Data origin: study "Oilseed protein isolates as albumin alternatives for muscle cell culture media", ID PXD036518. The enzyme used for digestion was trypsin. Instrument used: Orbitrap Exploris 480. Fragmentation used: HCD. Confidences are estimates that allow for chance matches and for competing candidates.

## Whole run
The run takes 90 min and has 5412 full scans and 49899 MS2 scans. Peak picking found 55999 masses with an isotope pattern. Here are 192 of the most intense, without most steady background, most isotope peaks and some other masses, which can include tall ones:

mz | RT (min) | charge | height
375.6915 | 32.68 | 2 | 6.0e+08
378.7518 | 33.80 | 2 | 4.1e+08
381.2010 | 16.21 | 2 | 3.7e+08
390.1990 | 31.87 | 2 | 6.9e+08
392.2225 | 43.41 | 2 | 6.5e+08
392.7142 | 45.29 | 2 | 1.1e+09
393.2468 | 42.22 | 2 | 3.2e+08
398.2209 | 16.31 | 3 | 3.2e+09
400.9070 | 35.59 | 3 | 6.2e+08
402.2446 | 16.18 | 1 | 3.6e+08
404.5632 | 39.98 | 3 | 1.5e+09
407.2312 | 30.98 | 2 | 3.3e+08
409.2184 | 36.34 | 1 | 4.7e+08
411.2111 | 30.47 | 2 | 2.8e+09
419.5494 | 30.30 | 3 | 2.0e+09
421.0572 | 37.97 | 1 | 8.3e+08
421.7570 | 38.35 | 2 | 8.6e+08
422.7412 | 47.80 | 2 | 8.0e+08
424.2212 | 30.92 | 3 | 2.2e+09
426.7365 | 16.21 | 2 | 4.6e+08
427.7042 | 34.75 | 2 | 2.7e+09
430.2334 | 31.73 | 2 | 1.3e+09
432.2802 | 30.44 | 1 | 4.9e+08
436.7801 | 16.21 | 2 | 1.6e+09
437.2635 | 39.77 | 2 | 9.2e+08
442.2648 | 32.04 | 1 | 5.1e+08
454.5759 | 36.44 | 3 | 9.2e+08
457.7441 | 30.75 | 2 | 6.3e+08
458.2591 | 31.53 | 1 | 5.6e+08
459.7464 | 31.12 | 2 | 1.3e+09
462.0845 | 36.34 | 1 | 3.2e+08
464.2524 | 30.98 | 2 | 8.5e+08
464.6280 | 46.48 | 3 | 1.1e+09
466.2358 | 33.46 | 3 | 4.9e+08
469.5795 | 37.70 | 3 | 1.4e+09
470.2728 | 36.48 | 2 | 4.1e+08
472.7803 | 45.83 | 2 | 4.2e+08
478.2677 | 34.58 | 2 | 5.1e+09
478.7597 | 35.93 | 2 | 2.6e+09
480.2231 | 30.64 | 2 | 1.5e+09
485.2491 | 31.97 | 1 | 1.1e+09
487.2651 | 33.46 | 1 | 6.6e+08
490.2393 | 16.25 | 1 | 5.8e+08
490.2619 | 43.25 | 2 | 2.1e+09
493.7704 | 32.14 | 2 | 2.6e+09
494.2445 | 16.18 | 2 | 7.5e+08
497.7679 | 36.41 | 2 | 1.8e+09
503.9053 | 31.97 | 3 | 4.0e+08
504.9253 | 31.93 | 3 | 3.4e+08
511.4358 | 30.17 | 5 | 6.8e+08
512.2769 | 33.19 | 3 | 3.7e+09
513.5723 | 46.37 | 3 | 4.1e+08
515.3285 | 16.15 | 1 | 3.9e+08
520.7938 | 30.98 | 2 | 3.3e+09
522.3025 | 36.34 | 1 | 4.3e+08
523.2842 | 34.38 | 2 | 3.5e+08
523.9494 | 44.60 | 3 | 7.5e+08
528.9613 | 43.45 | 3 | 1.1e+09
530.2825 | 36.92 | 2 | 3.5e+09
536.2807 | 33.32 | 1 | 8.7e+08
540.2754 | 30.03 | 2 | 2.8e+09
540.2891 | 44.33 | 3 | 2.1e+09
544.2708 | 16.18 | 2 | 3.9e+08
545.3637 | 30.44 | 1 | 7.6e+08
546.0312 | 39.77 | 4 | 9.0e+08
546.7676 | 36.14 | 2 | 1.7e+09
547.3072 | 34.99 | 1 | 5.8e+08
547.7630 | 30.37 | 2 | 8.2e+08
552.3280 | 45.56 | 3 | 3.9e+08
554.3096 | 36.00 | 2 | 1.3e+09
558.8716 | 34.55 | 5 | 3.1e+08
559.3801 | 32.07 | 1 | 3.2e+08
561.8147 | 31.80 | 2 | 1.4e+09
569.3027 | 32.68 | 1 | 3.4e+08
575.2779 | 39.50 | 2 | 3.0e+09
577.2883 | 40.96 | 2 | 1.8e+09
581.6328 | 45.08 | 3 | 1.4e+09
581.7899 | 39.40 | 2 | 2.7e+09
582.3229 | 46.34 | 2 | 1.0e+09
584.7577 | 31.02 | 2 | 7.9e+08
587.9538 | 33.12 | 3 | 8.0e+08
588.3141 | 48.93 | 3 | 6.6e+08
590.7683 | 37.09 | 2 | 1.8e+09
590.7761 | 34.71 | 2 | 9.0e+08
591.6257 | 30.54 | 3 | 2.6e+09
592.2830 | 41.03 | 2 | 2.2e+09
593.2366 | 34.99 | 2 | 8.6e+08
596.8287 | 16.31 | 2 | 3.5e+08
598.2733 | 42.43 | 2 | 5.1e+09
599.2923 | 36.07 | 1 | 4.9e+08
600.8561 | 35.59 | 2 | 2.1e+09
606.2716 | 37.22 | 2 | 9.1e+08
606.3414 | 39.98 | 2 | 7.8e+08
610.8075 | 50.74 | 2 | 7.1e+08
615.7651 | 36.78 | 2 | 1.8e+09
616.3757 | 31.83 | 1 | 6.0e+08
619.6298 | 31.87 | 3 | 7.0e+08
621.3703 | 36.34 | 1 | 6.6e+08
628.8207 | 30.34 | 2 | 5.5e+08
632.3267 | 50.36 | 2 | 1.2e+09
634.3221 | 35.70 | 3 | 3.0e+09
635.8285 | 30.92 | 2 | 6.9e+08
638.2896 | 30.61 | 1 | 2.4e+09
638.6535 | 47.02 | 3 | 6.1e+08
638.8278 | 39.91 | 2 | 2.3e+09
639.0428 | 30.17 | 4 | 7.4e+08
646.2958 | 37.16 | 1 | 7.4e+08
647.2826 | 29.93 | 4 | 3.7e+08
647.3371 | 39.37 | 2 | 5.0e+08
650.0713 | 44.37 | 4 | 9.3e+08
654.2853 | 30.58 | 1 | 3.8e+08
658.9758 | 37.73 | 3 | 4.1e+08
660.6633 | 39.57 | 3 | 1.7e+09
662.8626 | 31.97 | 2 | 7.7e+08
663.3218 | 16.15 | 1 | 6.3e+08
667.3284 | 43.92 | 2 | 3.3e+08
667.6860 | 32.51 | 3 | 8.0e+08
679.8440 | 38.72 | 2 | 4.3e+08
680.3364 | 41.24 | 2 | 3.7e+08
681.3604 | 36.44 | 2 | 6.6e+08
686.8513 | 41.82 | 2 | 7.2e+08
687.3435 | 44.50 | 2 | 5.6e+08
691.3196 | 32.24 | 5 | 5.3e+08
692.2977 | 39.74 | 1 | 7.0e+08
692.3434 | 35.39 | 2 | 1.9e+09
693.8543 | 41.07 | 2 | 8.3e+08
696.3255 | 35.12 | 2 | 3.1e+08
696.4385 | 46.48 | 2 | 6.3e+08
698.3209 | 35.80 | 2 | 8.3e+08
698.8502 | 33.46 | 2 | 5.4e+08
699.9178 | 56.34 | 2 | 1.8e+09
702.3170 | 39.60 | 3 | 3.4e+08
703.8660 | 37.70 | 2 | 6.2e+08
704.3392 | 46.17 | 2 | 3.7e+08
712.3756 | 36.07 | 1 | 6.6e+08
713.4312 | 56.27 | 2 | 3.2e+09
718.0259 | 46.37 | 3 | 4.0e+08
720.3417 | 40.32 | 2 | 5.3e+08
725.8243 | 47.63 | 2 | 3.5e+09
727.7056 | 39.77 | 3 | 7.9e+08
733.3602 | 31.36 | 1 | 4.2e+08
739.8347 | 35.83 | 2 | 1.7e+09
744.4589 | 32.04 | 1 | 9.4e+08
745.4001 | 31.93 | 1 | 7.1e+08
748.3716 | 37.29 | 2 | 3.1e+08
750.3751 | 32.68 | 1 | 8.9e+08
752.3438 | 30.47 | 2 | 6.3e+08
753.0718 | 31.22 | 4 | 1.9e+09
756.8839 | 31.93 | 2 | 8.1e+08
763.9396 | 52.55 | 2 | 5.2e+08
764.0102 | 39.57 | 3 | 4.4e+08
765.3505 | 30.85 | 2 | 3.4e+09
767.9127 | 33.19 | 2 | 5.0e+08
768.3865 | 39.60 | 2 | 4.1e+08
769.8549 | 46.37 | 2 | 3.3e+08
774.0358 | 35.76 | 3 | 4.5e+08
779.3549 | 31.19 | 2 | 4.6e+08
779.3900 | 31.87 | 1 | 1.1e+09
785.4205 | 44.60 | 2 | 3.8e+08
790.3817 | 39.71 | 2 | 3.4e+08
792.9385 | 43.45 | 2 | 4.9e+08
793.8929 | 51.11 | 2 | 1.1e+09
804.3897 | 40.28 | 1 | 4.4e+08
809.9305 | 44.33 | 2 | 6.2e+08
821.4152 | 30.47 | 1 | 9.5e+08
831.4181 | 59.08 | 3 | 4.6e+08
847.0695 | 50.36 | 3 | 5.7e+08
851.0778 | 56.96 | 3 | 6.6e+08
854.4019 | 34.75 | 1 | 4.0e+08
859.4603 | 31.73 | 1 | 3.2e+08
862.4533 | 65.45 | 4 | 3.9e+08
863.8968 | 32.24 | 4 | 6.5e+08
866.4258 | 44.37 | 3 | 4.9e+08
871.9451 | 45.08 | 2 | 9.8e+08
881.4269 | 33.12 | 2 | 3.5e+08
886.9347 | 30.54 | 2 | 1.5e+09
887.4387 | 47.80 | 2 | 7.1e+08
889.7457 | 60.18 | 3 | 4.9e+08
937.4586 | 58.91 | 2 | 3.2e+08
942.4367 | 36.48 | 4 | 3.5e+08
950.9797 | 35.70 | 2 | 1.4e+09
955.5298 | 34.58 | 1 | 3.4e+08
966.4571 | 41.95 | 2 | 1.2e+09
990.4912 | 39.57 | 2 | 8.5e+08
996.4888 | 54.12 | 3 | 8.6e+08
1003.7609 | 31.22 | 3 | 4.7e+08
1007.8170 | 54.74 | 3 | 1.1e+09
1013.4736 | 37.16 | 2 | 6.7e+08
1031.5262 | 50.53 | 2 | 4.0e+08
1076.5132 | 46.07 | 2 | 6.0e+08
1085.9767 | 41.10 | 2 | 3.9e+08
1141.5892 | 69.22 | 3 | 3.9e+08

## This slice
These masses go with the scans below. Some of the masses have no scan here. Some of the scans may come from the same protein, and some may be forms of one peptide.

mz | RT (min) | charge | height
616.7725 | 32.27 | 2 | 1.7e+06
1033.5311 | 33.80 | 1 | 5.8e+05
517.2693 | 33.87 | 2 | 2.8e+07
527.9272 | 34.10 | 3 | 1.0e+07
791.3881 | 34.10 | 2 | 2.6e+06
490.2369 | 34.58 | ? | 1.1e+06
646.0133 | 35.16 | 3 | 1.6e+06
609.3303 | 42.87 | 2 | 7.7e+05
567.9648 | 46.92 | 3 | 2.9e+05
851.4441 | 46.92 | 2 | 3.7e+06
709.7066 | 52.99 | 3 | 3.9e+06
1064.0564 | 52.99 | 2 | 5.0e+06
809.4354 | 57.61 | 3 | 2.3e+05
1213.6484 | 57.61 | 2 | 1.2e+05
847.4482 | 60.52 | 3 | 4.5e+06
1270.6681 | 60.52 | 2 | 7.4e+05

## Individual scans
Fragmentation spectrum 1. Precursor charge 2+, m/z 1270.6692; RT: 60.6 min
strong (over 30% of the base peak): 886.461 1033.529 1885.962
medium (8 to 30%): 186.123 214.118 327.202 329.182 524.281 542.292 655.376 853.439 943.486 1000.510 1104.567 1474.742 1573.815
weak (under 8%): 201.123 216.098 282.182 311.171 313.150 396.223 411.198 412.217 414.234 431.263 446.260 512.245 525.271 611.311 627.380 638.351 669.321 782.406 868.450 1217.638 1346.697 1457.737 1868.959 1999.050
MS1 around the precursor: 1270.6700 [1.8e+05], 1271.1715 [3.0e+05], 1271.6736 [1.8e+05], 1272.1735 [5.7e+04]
Annotated peaks:
ion	m/z
a2	186.12
internal IS	201.12
b2	214.12
internal SQ	216.10
internal ISQ-H2O	311.17
internal PSQ	313.15
b3	327.20
internal ISQ	329.18
b4-H2O	396.22
internal PSQV	412.22
b4	414.23
y4	446.26
internal PGSAQA	512.25
b5-H2O	524.28
b5-NH3	525.27
b5	542.29
a6	627.38
b6-NH3	638.35
b6	655.38
internal PSQVQE	669.32
y9-H2O	868.45
y9	886.46
y18^2	943.49
y10	1033.53
y11	1104.57
y13	1346.70
y14-NH3	1457.74
y14	1474.74
y15	1573.82
y18	1885.96
y19	1999.05
Matches: {"NVISQIPSQVQELAFPGSAQAVEK": "99%"}
Source protein: Beta-conglycinin alpha subunit 1 (CG-3, P0DO16)

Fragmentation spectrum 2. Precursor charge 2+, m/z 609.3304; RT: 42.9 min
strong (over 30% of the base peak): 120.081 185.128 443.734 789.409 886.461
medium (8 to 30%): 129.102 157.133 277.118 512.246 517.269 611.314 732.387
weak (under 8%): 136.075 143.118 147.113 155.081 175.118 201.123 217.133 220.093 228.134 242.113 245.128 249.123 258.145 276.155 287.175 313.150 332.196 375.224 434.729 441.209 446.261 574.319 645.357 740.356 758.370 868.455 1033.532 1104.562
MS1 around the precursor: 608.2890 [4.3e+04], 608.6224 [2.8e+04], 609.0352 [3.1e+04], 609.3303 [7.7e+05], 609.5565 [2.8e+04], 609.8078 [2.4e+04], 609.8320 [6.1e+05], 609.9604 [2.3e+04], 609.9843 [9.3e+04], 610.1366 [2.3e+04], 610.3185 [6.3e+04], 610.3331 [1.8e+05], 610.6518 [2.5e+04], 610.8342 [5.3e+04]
Relative to scan 1, the neutral mass is about 1322.68 Da lighter. The peaks in common include that scan's y4, y9, y10 and y11.
Annotated peaks:
ion	m/z
immonium F	120.08
y1-H2O	129.10
y1	147.11
internal PG	155.08
a2	157.13
b2	185.13
internal FP-CO	217.13
internal PGS	242.11
internal FP	245.13
y2-H2O	258.15
y2	276.16
internal PGSA	313.15
b3	332.20
y3	375.22
y9-H2O^2	434.73
internal PGSAQ	441.21
y9^2	443.73
y4	446.26
internal PGSAQA	512.25
y10^2	517.27
y5	574.32
y6	645.36
y7	732.39
y8	789.41
y9-H2O	868.46
y9	886.46
y10	1033.53
y11	1104.56
Matches: {"LAFPGSAQAVEK": "99%"}
Source protein: Beta-conglycinin alpha subunit 1 (CG-3, P0DO16)

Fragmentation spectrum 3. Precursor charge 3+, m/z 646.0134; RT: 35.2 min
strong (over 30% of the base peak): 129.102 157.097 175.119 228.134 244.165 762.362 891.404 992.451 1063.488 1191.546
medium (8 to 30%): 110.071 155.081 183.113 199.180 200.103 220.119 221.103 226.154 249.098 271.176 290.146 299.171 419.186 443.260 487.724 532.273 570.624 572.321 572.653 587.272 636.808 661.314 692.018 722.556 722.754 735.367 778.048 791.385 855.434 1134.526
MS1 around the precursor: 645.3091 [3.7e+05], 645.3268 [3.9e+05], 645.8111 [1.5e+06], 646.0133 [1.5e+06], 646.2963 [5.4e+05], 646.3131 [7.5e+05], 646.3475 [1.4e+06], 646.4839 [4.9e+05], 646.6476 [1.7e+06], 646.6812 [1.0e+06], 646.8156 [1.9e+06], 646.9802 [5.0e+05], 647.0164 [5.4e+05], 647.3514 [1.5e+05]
Annotated peaks:
ion	m/z
y1-H2O	129.10
a2	199.18
b4-H2O^2	226.15
y2	244.17
y4	443.26
y14^3	570.62
y13^2	791.39
y14^2	855.43
Matches: {"LLKNQRESYFVDAQPK": "90%"}
Source protein: Beta-conglycinin alpha subunit 1 (CG-3, P0DO16)
Probable co-eluting peptide: VGAATETELEDR (2+), giving b2 157.10, y1 175.12, b3 228.13, y2 290.15, b4 299.17, y3 419.19, y4 532.27, y5 661.31, y6 762.36, y7 891.40, y8 992.45, y9 1063.49, y10 1134.53, y11 1191.55

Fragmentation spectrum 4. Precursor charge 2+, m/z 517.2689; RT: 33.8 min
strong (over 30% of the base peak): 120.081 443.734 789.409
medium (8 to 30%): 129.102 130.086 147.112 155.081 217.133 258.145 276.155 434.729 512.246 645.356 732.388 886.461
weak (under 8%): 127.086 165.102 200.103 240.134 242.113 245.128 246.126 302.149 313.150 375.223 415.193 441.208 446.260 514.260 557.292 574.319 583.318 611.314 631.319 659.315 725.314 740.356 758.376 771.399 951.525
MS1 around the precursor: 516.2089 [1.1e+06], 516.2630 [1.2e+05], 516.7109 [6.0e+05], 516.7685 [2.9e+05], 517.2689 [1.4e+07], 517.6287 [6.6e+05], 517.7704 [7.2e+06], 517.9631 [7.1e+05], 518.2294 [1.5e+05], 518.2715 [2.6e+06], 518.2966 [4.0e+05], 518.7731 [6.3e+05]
Against scan 2, this peptide measures about 184.12 Da lighter. Shared peaks include scan 2's y3, y4, y5, y6, y7, y8, y9 and y9^2.
Annotated peaks:
ion	m/z
immonium F	120.08
internal PG-CO	127.09
y1-H2O	129.10
y1-NH3	130.09
y1	147.11
internal PG	155.08
internal AQ	200.10
a2	217.13
internal PGS	242.11
b2	245.13
y2-H2O	258.15
y2	276.16
b3	302.15
internal PGSA	313.15
y3	375.22
y9-H2O^2	434.73
internal PGSAQ	441.21
y9^2	443.73
y4	446.26
internal PGSAQA	512.25
y5-NH3	557.29
y5	574.32
a7	631.32
y6	645.36
b7	659.32
y7	732.39
b8	758.38
y8-H2O	771.40
y8	789.41
y9	886.46
Matches: {"FPGSAQAVEK": "99%"}
Source protein: Beta-conglycinin alpha subunit 1 (CG-3, P0DO16)

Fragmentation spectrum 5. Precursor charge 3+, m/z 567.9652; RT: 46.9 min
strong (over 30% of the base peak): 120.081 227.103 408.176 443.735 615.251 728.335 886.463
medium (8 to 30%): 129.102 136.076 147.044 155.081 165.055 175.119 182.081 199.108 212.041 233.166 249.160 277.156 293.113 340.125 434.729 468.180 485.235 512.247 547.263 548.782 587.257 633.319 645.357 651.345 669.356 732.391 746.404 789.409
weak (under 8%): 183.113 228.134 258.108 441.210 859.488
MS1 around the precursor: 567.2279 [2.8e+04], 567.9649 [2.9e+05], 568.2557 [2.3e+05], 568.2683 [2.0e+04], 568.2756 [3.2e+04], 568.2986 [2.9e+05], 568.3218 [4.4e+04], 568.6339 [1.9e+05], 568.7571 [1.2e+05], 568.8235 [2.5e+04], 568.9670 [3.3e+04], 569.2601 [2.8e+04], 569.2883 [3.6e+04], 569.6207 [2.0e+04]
Compared with scan 2, the neutral mass is about 484.23 Da heavier. The peaks in common include scan 2's y6, y7, y8, y9 and y9^2. Shifted by that mass: that scan's b2 to 669.36 (b6 here).
Annotated peaks:
ion	m/z
immonium F	120.08
y1-H2O	129.10
b2	228.13
y9-H2O^2	434.73
internal PGSAQ	441.21
y9^2	443.74
b4	485.24
internal PGSAQA	512.25
y6	645.36
b6-H2O	651.35
b6	669.36
y7	732.39
y8	789.41
y9	886.46
Matches: {"QVQELAFPGSAQAVEK": "90%"}
Source protein: Beta-conglycinin alpha subunit 1 (CG-3, P0DO16)

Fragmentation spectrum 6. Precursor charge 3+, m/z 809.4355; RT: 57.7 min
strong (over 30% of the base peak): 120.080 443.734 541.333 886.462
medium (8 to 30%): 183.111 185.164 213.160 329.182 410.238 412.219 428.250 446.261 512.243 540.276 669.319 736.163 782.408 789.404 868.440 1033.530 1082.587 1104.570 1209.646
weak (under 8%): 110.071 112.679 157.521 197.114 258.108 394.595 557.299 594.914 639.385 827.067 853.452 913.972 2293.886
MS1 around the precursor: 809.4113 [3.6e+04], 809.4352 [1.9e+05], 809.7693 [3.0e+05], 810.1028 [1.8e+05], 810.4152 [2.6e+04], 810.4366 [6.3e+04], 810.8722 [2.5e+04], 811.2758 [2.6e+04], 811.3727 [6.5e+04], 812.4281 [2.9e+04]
Relative to scan 1, the neutral mass is about 114.04 Da lighter. Recurring here: that scan's y4, y9, y10 and y11. Moved by the same mass: scan 1's b3 to 213.16 (b2 here), b5 to 428.25 (b4 here), b6 to 541.33 (b5 here).
Annotated peaks:
ion	m/z
immonium F	120.08
a2	185.16
b2	213.16
internal QE	258.11
internal ISQ	329.18
b4-H2O	410.24
internal PSQV	412.22
b4	428.25
y9^2	443.73
y4	446.26
internal PGSAQA	512.24
internal PSQVQ	540.28
b5	541.33
internal PSQVQE	669.32
y8	789.40
y9	886.46
y10	1033.53
y11	1104.57
b11	1209.65
Matches: {"VISQIPSQVQELAFPGSAQAVEK": "90%"}
Source protein: Beta-conglycinin alpha subunit 1 (CG-3, P0DO16)

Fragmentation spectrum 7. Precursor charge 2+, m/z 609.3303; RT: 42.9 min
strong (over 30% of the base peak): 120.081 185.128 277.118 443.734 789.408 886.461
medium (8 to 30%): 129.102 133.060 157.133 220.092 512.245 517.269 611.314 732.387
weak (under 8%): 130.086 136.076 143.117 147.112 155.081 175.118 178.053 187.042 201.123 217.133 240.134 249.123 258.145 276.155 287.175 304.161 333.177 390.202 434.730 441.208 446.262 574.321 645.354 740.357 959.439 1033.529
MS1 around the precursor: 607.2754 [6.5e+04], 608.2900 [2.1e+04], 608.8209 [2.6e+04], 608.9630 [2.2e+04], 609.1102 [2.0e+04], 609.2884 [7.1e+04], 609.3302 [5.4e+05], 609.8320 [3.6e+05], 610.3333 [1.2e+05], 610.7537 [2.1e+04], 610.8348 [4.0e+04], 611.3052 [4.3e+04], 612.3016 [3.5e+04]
Same precursor as scan 2 and at about the same time. Recurring here: scan 2's y5, y6, y7, y8, y9, y9^2, y10 and y10^2.
Annotated peaks:
ion	m/z
immonium F	120.08
y1-H2O	129.10
y1-NH3	130.09
y1	147.11
internal PG	155.08
a2	157.13
b2	185.13
y2-H2O	258.15
y2	276.16
y9-H2O^2	434.73
internal PGSAQ	441.21
y9^2	443.73
y4	446.26
internal PGSAQA	512.25
y10^2	517.27
y5	574.32
y6	645.35
y7	732.39
y8	789.41
y9	886.46
y10	1033.53
Matches: {"LAFPGSAQAVEK": "99%"}
Source protein: Beta-conglycinin alpha subunit 1 (CG-3, P0DO16)

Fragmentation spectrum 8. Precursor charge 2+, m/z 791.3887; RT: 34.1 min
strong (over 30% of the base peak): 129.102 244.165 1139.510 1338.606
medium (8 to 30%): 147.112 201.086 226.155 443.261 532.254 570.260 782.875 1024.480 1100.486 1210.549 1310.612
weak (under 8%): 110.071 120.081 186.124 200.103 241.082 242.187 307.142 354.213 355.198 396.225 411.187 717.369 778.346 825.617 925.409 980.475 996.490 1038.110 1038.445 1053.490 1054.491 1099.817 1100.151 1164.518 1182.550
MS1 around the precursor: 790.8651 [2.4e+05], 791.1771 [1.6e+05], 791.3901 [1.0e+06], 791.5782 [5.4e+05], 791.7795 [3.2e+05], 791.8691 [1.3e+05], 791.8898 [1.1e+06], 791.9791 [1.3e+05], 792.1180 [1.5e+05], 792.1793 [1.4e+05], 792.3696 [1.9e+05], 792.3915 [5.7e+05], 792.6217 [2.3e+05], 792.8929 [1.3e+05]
Annotated peaks:
ion	m/z
immonium F	120.08
y1-H2O	129.10
y1	147.11
internal AQ	200.10
y2-H2O	226.16
y2	244.17
y3-H2O	354.21
y3-NH3	355.20
y4	443.26
b9^2	570.26
b6	778.35
p-NH3^2	782.88
b7	925.41
a8	996.49
b8	1024.48
b9	1139.51
a10	1182.55
b10	1210.55
a11	1310.61
b11	1338.61
Matches: {"NQRESYFVDAQPK": "99%"}
Source protein: Beta-conglycinin alpha subunit 1 (CG-3, P0DO16)

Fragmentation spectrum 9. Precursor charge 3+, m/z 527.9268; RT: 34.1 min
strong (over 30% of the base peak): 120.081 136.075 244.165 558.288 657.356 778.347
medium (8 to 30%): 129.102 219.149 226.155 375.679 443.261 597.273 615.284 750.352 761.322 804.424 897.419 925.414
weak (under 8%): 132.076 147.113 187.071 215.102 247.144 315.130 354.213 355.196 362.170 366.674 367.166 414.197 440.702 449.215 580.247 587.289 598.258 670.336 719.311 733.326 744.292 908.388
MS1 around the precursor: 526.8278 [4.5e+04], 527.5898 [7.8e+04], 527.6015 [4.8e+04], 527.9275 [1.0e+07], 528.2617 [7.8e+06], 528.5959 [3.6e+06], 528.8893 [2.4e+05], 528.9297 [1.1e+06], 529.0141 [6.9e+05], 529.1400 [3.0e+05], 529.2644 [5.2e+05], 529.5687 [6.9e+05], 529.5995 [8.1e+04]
Same neutral mass as scan 8, at another charge and at about the same time. Shared peaks include scan 8's b6, b7, y1, y2 and y4.
Annotated peaks:
ion	m/z
immonium F	120.08
y1-H2O	129.10
immonium Y	136.08
y1	147.11
internal DA	187.07
internal VD	215.10
internal FV-CO	219.15
y2-H2O	226.16
y2	244.17
internal FV	247.14
internal DAQ	315.13
y3-H2O	354.21
y3-NH3	355.20
internal FVD	362.17
internal VDAQ	414.20
y4	443.26
y5	558.29
a5	587.29
b5-H2O	597.27
b5-NH3	598.26
b5	615.28
y6	657.36
y11^2	670.34
a6	750.35
b6-NH3	761.32
b6	778.35
y7	804.42
a7	897.42
b7-NH3	908.39
b7	925.41
Matches: {"NQRESYFVDAQPK": "99%"}
Source protein: Beta-conglycinin alpha subunit 1 (CG-3, P0DO16)

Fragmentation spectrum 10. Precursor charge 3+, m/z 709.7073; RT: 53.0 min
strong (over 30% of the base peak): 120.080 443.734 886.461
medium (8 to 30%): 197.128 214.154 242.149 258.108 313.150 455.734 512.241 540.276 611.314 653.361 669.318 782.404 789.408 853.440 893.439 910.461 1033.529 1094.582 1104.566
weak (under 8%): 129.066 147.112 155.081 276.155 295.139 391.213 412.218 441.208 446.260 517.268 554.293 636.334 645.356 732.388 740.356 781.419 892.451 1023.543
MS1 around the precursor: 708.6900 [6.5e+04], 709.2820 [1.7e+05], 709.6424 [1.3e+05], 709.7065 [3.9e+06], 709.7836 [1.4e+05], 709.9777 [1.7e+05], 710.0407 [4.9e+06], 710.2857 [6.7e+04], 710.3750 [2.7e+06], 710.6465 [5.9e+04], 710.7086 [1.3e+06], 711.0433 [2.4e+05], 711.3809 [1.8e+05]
Against scan 6, the neutral mass is about 299.18 Da lighter. Recurring here: scan 6's y4, y8, y9, y9^2, y10 and y11. Shifted by that mass: scan 6's b5 to 242.15 (b2 here), b11 to 910.46 (b8 here).
Annotated peaks:
ion	m/z
immonium F	120.08
y1	147.11
internal PG	155.08
a2	214.15
b2	242.15
internal QE	258.11
y2	276.16
internal PSQ-H2O	295.14
internal PSQ	313.15
internal PSQV	412.22
internal PGSAQ	441.21
y9^2	443.73
y4	446.26
y10^2	517.27
internal PSQVQ	540.28
b5	554.29
b6-NH3	636.33
y6	645.36
b6	653.36
internal PSQVQE	669.32
y7	732.39
b7	781.42
y8	789.41
y9	886.46
b8-H2O	892.45
b8-NH3	893.44
b8	910.46
b9	1023.54
y10	1033.53
b10	1094.58
y11	1104.57
Matches: {"QIPSQVQELAFPGSAQAVEK": "99%"}
Source protein: Beta-conglycinin alpha subunit 1 (CG-3, P0DO16)

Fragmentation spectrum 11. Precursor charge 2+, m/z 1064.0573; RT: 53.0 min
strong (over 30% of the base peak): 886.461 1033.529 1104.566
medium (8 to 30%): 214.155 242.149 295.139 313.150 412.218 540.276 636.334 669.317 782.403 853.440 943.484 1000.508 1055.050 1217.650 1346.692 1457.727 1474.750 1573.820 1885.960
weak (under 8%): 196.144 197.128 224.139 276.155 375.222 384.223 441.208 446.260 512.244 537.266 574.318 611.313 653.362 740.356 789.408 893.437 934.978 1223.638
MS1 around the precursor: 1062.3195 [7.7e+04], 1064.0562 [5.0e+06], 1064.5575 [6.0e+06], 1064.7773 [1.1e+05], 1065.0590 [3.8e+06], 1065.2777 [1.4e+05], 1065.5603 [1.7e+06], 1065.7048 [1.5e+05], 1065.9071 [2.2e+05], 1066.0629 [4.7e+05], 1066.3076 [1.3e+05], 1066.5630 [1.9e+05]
The same neutral mass as scan 10, at another charge and at about the same time. The peaks in common include scan 10's b2, b6, y2, y4, y8, y9, y10 and y11.
Annotated peaks:
ion	m/z
a2	214.16
b2-H2O	224.14
b2	242.15
y2	276.16
internal PSQ-H2O	295.14
internal PSQ	313.15
y3	375.22
internal PSQV	412.22
internal PGSAQ	441.21
y4	446.26
internal PGSAQA	512.24
b5-NH3	537.27
internal PSQVQ	540.28
y5	574.32
b6-NH3	636.33
b6	653.36
internal PSQVQE	669.32
y8	789.41
y9	886.46
b8-NH3	893.44
y18-NH3^2	934.98
y18^2	943.48
y10	1033.53
p-H2O^2	1055.05
y11	1104.57
y12	1217.65
b11-H2O	1223.64
y13	1346.69
y14-NH3	1457.73
y14	1474.75
y15	1573.82
y18	1885.96
Matches: {"QIPSQVQELAFPGSAQAVEK": "99%"}
Source protein: Beta-conglycinin alpha subunit 1 (CG-3, P0DO16)

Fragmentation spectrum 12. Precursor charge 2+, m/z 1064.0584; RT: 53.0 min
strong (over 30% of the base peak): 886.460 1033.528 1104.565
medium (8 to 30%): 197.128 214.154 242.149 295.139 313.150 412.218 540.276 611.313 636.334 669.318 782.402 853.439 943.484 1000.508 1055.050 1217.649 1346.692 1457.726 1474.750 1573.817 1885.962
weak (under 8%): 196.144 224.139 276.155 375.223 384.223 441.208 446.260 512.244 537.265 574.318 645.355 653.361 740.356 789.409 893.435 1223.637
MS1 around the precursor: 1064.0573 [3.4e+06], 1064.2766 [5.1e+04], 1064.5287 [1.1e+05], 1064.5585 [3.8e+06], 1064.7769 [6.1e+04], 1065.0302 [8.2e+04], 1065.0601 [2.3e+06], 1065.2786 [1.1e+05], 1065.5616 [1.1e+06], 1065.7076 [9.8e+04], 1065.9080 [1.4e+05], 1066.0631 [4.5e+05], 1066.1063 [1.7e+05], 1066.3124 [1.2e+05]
Same neutral mass as scan 10, at another charge and at about the same time. Recurring here: scan 10's b6, y2, y4, y6, y8, y9, y10 and y11.
Annotated peaks:
ion	m/z
a2	214.15
b2-H2O	224.14
b2	242.15
y2	276.16
internal PSQ-H2O	295.14
internal PSQ	313.15
y3	375.22
internal PSQV	412.22
internal PGSAQ	441.21
y4	446.26
internal PGSAQA	512.24
b5-NH3	537.27
internal PSQVQ	540.28
y5	574.32
b6-NH3	636.33
y6	645.36
b6	653.36
internal PSQVQE	669.32
y8	789.41
y9	886.46
b8-NH3	893.44
y18^2	943.48
y10	1033.53
p-H2O^2	1055.05
y11	1104.57
y12	1217.65
b11-H2O	1223.64
y13	1346.69
y14-NH3	1457.73
y14	1474.75
y15	1573.82
y18	1885.96
Matches: {"QIPSQVQELAFPGSAQAVEK": "99%"}
Source protein: Beta-conglycinin alpha subunit 1 (CG-3, P0DO16)

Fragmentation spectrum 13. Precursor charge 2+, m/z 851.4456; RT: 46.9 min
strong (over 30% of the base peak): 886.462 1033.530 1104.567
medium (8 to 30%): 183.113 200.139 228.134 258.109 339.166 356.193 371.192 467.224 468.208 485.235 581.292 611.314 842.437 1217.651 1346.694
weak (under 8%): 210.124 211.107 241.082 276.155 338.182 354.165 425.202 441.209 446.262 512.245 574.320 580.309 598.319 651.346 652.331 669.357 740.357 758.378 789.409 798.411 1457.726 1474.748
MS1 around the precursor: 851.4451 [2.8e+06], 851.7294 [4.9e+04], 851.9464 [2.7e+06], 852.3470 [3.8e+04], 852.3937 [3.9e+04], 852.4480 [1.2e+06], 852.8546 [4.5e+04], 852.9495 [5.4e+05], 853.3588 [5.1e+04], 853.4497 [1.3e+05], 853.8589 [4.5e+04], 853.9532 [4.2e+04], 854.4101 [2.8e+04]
The same neutral mass as scan 5, in a different charge state and at about the same time. Recurring here: that scan's b2, b4, b6, y8 and y9.
Annotated peaks:
ion	m/z
a2	200.14
b2-H2O	210.12
b2-NH3	211.11
b2	228.13
internal QE	258.11
y2	276.16
b3-H2O	338.18
b3-NH3	339.17
b3	356.19
internal QEL	371.19
internal PGSAQ	441.21
y4	446.26
b4-H2O	467.22
b4-NH3	468.21
b4	485.24
internal PGSAQA	512.25
y5	574.32
b5-H2O	580.31
b5-NH3	581.29
b5	598.32
b6-H2O	651.35
b6-NH3	652.33
b6	669.36
y8	789.41
b7-H2O	798.41
p-H2O^2	842.44
y9	886.46
y10	1033.53
y11	1104.57
y12	1217.65
y13	1346.69
y14-NH3	1457.73
y14	1474.75
Matches: {"QVQELAFPGSAQAVEK": "99%"}
Source protein: Beta-conglycinin alpha subunit 1 (CG-3, P0DO16)

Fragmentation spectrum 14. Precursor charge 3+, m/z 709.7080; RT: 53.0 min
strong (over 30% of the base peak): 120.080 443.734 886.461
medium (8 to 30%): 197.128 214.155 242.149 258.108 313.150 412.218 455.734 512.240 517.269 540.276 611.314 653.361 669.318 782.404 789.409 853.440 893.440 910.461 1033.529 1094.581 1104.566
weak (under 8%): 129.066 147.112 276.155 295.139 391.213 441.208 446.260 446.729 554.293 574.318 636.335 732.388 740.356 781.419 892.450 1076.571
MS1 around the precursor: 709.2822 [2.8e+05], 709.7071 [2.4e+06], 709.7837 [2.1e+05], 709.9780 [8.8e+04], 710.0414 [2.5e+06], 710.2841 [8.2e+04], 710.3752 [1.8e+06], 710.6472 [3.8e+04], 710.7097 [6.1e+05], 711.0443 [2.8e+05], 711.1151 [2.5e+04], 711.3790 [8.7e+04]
The same neutral mass as scan 12, at another charge and at about the same time. Shared peaks include that scan's b6, y2, y4, y5, y8, y9, y10 and y11.
Annotated peaks:
ion	m/z
immonium F	120.08
y1	147.11
a2	214.16
b2	242.15
internal QE	258.11
y2	276.16
internal PSQ-H2O	295.14
internal PSQ	313.15
internal PSQV	412.22
internal PGSAQ	441.21
y9^2	443.73
y4	446.26
y10^2	517.27
internal PSQVQ	540.28
b5	554.29
y5	574.32
b6-NH3	636.34
b6	653.36
internal PSQVQE	669.32
y7	732.39
b7	781.42
y8	789.41
y9	886.46
b8-H2O	892.45
b8-NH3	893.44
b8	910.46
y10	1033.53
b10-H2O	1076.57
b10	1094.58
y11	1104.57
Matches: {"QIPSQVQELAFPGSAQAVEK": "99%"}
Source protein: Beta-conglycinin alpha subunit 1 (CG-3, P0DO16)

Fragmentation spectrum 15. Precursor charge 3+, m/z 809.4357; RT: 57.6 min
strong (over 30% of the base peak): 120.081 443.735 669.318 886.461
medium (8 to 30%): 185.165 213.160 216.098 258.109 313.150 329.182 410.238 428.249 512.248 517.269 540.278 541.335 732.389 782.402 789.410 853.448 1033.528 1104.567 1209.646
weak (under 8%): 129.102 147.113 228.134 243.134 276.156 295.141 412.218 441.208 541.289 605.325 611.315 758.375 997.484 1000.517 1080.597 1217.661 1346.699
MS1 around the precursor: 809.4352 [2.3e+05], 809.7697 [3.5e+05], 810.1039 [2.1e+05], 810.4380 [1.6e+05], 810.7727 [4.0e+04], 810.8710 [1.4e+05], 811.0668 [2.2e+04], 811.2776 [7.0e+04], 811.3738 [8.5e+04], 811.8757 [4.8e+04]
Same precursor as scan 6 and at about the same time. Recurring here: scan 6's b4, b5, b11, y8, y9, y9^2, y10 and y11.
Annotated peaks:
ion	m/z
immonium F	120.08
y1-H2O	129.10
y1	147.11
a2	185.17
b2	213.16
internal SQ	216.10
internal QV	228.13
internal EL	243.13
internal QE	258.11
y2	276.16
internal PSQ-H2O	295.14
internal PSQ	313.15
internal ISQ	329.18
b4-H2O	410.24
internal PSQV	412.22
b4	428.25
internal PGSAQ	441.21
y9^2	443.74
internal PGSAQA	512.25
y10^2	517.27
internal PSQVQ	540.28
b5	541.34
internal PSQVQE	669.32
y7	732.39
y8	789.41
y9	886.46
y10	1033.53
b10	1080.60
y11	1104.57
b11	1209.65
y12	1217.66
y13	1346.70
Matches: {"VISQIPSQVQELAFPGSAQAVEK": "99%"}
Source protein: Beta-conglycinin alpha subunit 1 (CG-3, P0DO16)

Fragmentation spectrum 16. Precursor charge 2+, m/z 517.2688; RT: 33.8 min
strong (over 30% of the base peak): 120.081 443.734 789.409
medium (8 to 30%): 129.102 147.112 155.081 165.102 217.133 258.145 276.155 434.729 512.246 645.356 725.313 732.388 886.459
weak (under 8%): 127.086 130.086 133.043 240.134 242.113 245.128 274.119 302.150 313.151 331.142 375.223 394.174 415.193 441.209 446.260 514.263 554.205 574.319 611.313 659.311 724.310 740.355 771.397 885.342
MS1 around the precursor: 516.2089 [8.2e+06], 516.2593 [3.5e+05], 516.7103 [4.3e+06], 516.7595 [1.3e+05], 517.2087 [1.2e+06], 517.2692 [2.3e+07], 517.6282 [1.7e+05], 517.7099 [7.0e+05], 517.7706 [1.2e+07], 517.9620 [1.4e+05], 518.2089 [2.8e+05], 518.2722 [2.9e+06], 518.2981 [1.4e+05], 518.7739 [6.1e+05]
Same precursor as scan 4 and at about the same time. Shared peaks include that scan's y3, y4, y5, y6, y7, y8, y9 and y9^2.
Annotated peaks:
ion	m/z
immonium F	120.08
internal PG-CO	127.09
y1-H2O	129.10
y1-NH3	130.09
y1	147.11
internal PG	155.08
a2	217.13
internal PGS	242.11
b2	245.13
y2-H2O	258.15
y2	276.16
b3	302.15
internal PGSA	313.15
y3	375.22
y9-H2O^2	434.73
internal PGSAQ	441.21
y9^2	443.73
y4	446.26
internal PGSAQA	512.25
y5	574.32
y6	645.36
b7	659.31
y7	732.39
y8-H2O	771.40
y8	789.41
y9	886.46
Matches: {"FPGSAQAVEK": "99%"}
Source protein: Beta-conglycinin alpha subunit 1 (CG-3, P0DO16)

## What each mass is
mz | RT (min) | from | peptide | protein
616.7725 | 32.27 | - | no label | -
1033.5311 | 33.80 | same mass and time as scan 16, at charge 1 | FPGSAQAVEK | CG-3
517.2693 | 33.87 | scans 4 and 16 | FPGSAQAVEK | CG-3
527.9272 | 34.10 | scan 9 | NQRESYFVDAQPK | CG-3
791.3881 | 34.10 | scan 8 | NQRESYFVDAQPK | CG-3
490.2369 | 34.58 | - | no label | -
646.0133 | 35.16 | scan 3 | LLKNQRESYFVDAQPK | CG-3
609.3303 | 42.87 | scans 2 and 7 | LAFPGSAQAVEK | CG-3
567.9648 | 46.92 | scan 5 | QVQELAFPGSAQAVEK | CG-3
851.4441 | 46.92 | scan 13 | QVQELAFPGSAQAVEK | CG-3
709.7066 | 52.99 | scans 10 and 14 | QIPSQVQELAFPGSAQAVEK | CG-3
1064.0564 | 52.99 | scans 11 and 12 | QIPSQVQELAFPGSAQAVEK | CG-3
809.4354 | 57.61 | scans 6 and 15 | VISQIPSQVQELAFPGSAQAVEK | CG-3
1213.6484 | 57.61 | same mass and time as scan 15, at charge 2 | VISQIPSQVQELAFPGSAQAVEK | CG-3
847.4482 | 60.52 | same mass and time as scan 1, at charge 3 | NVISQIPSQVQELAFPGSAQAVEK | CG-3
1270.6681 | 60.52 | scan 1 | NVISQIPSQVQELAFPGSAQAVEK | CG-3

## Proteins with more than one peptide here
- Scans 1, 2, 3, 4, 5, 6, 7, 8, 9, 10, 11, 12, 13, 14, 15 and 16: 8 peptides of Beta-conglycinin alpha subunit 1 (CG-3, P0DO16). These scans cover residues 545-584 of its 605 residues.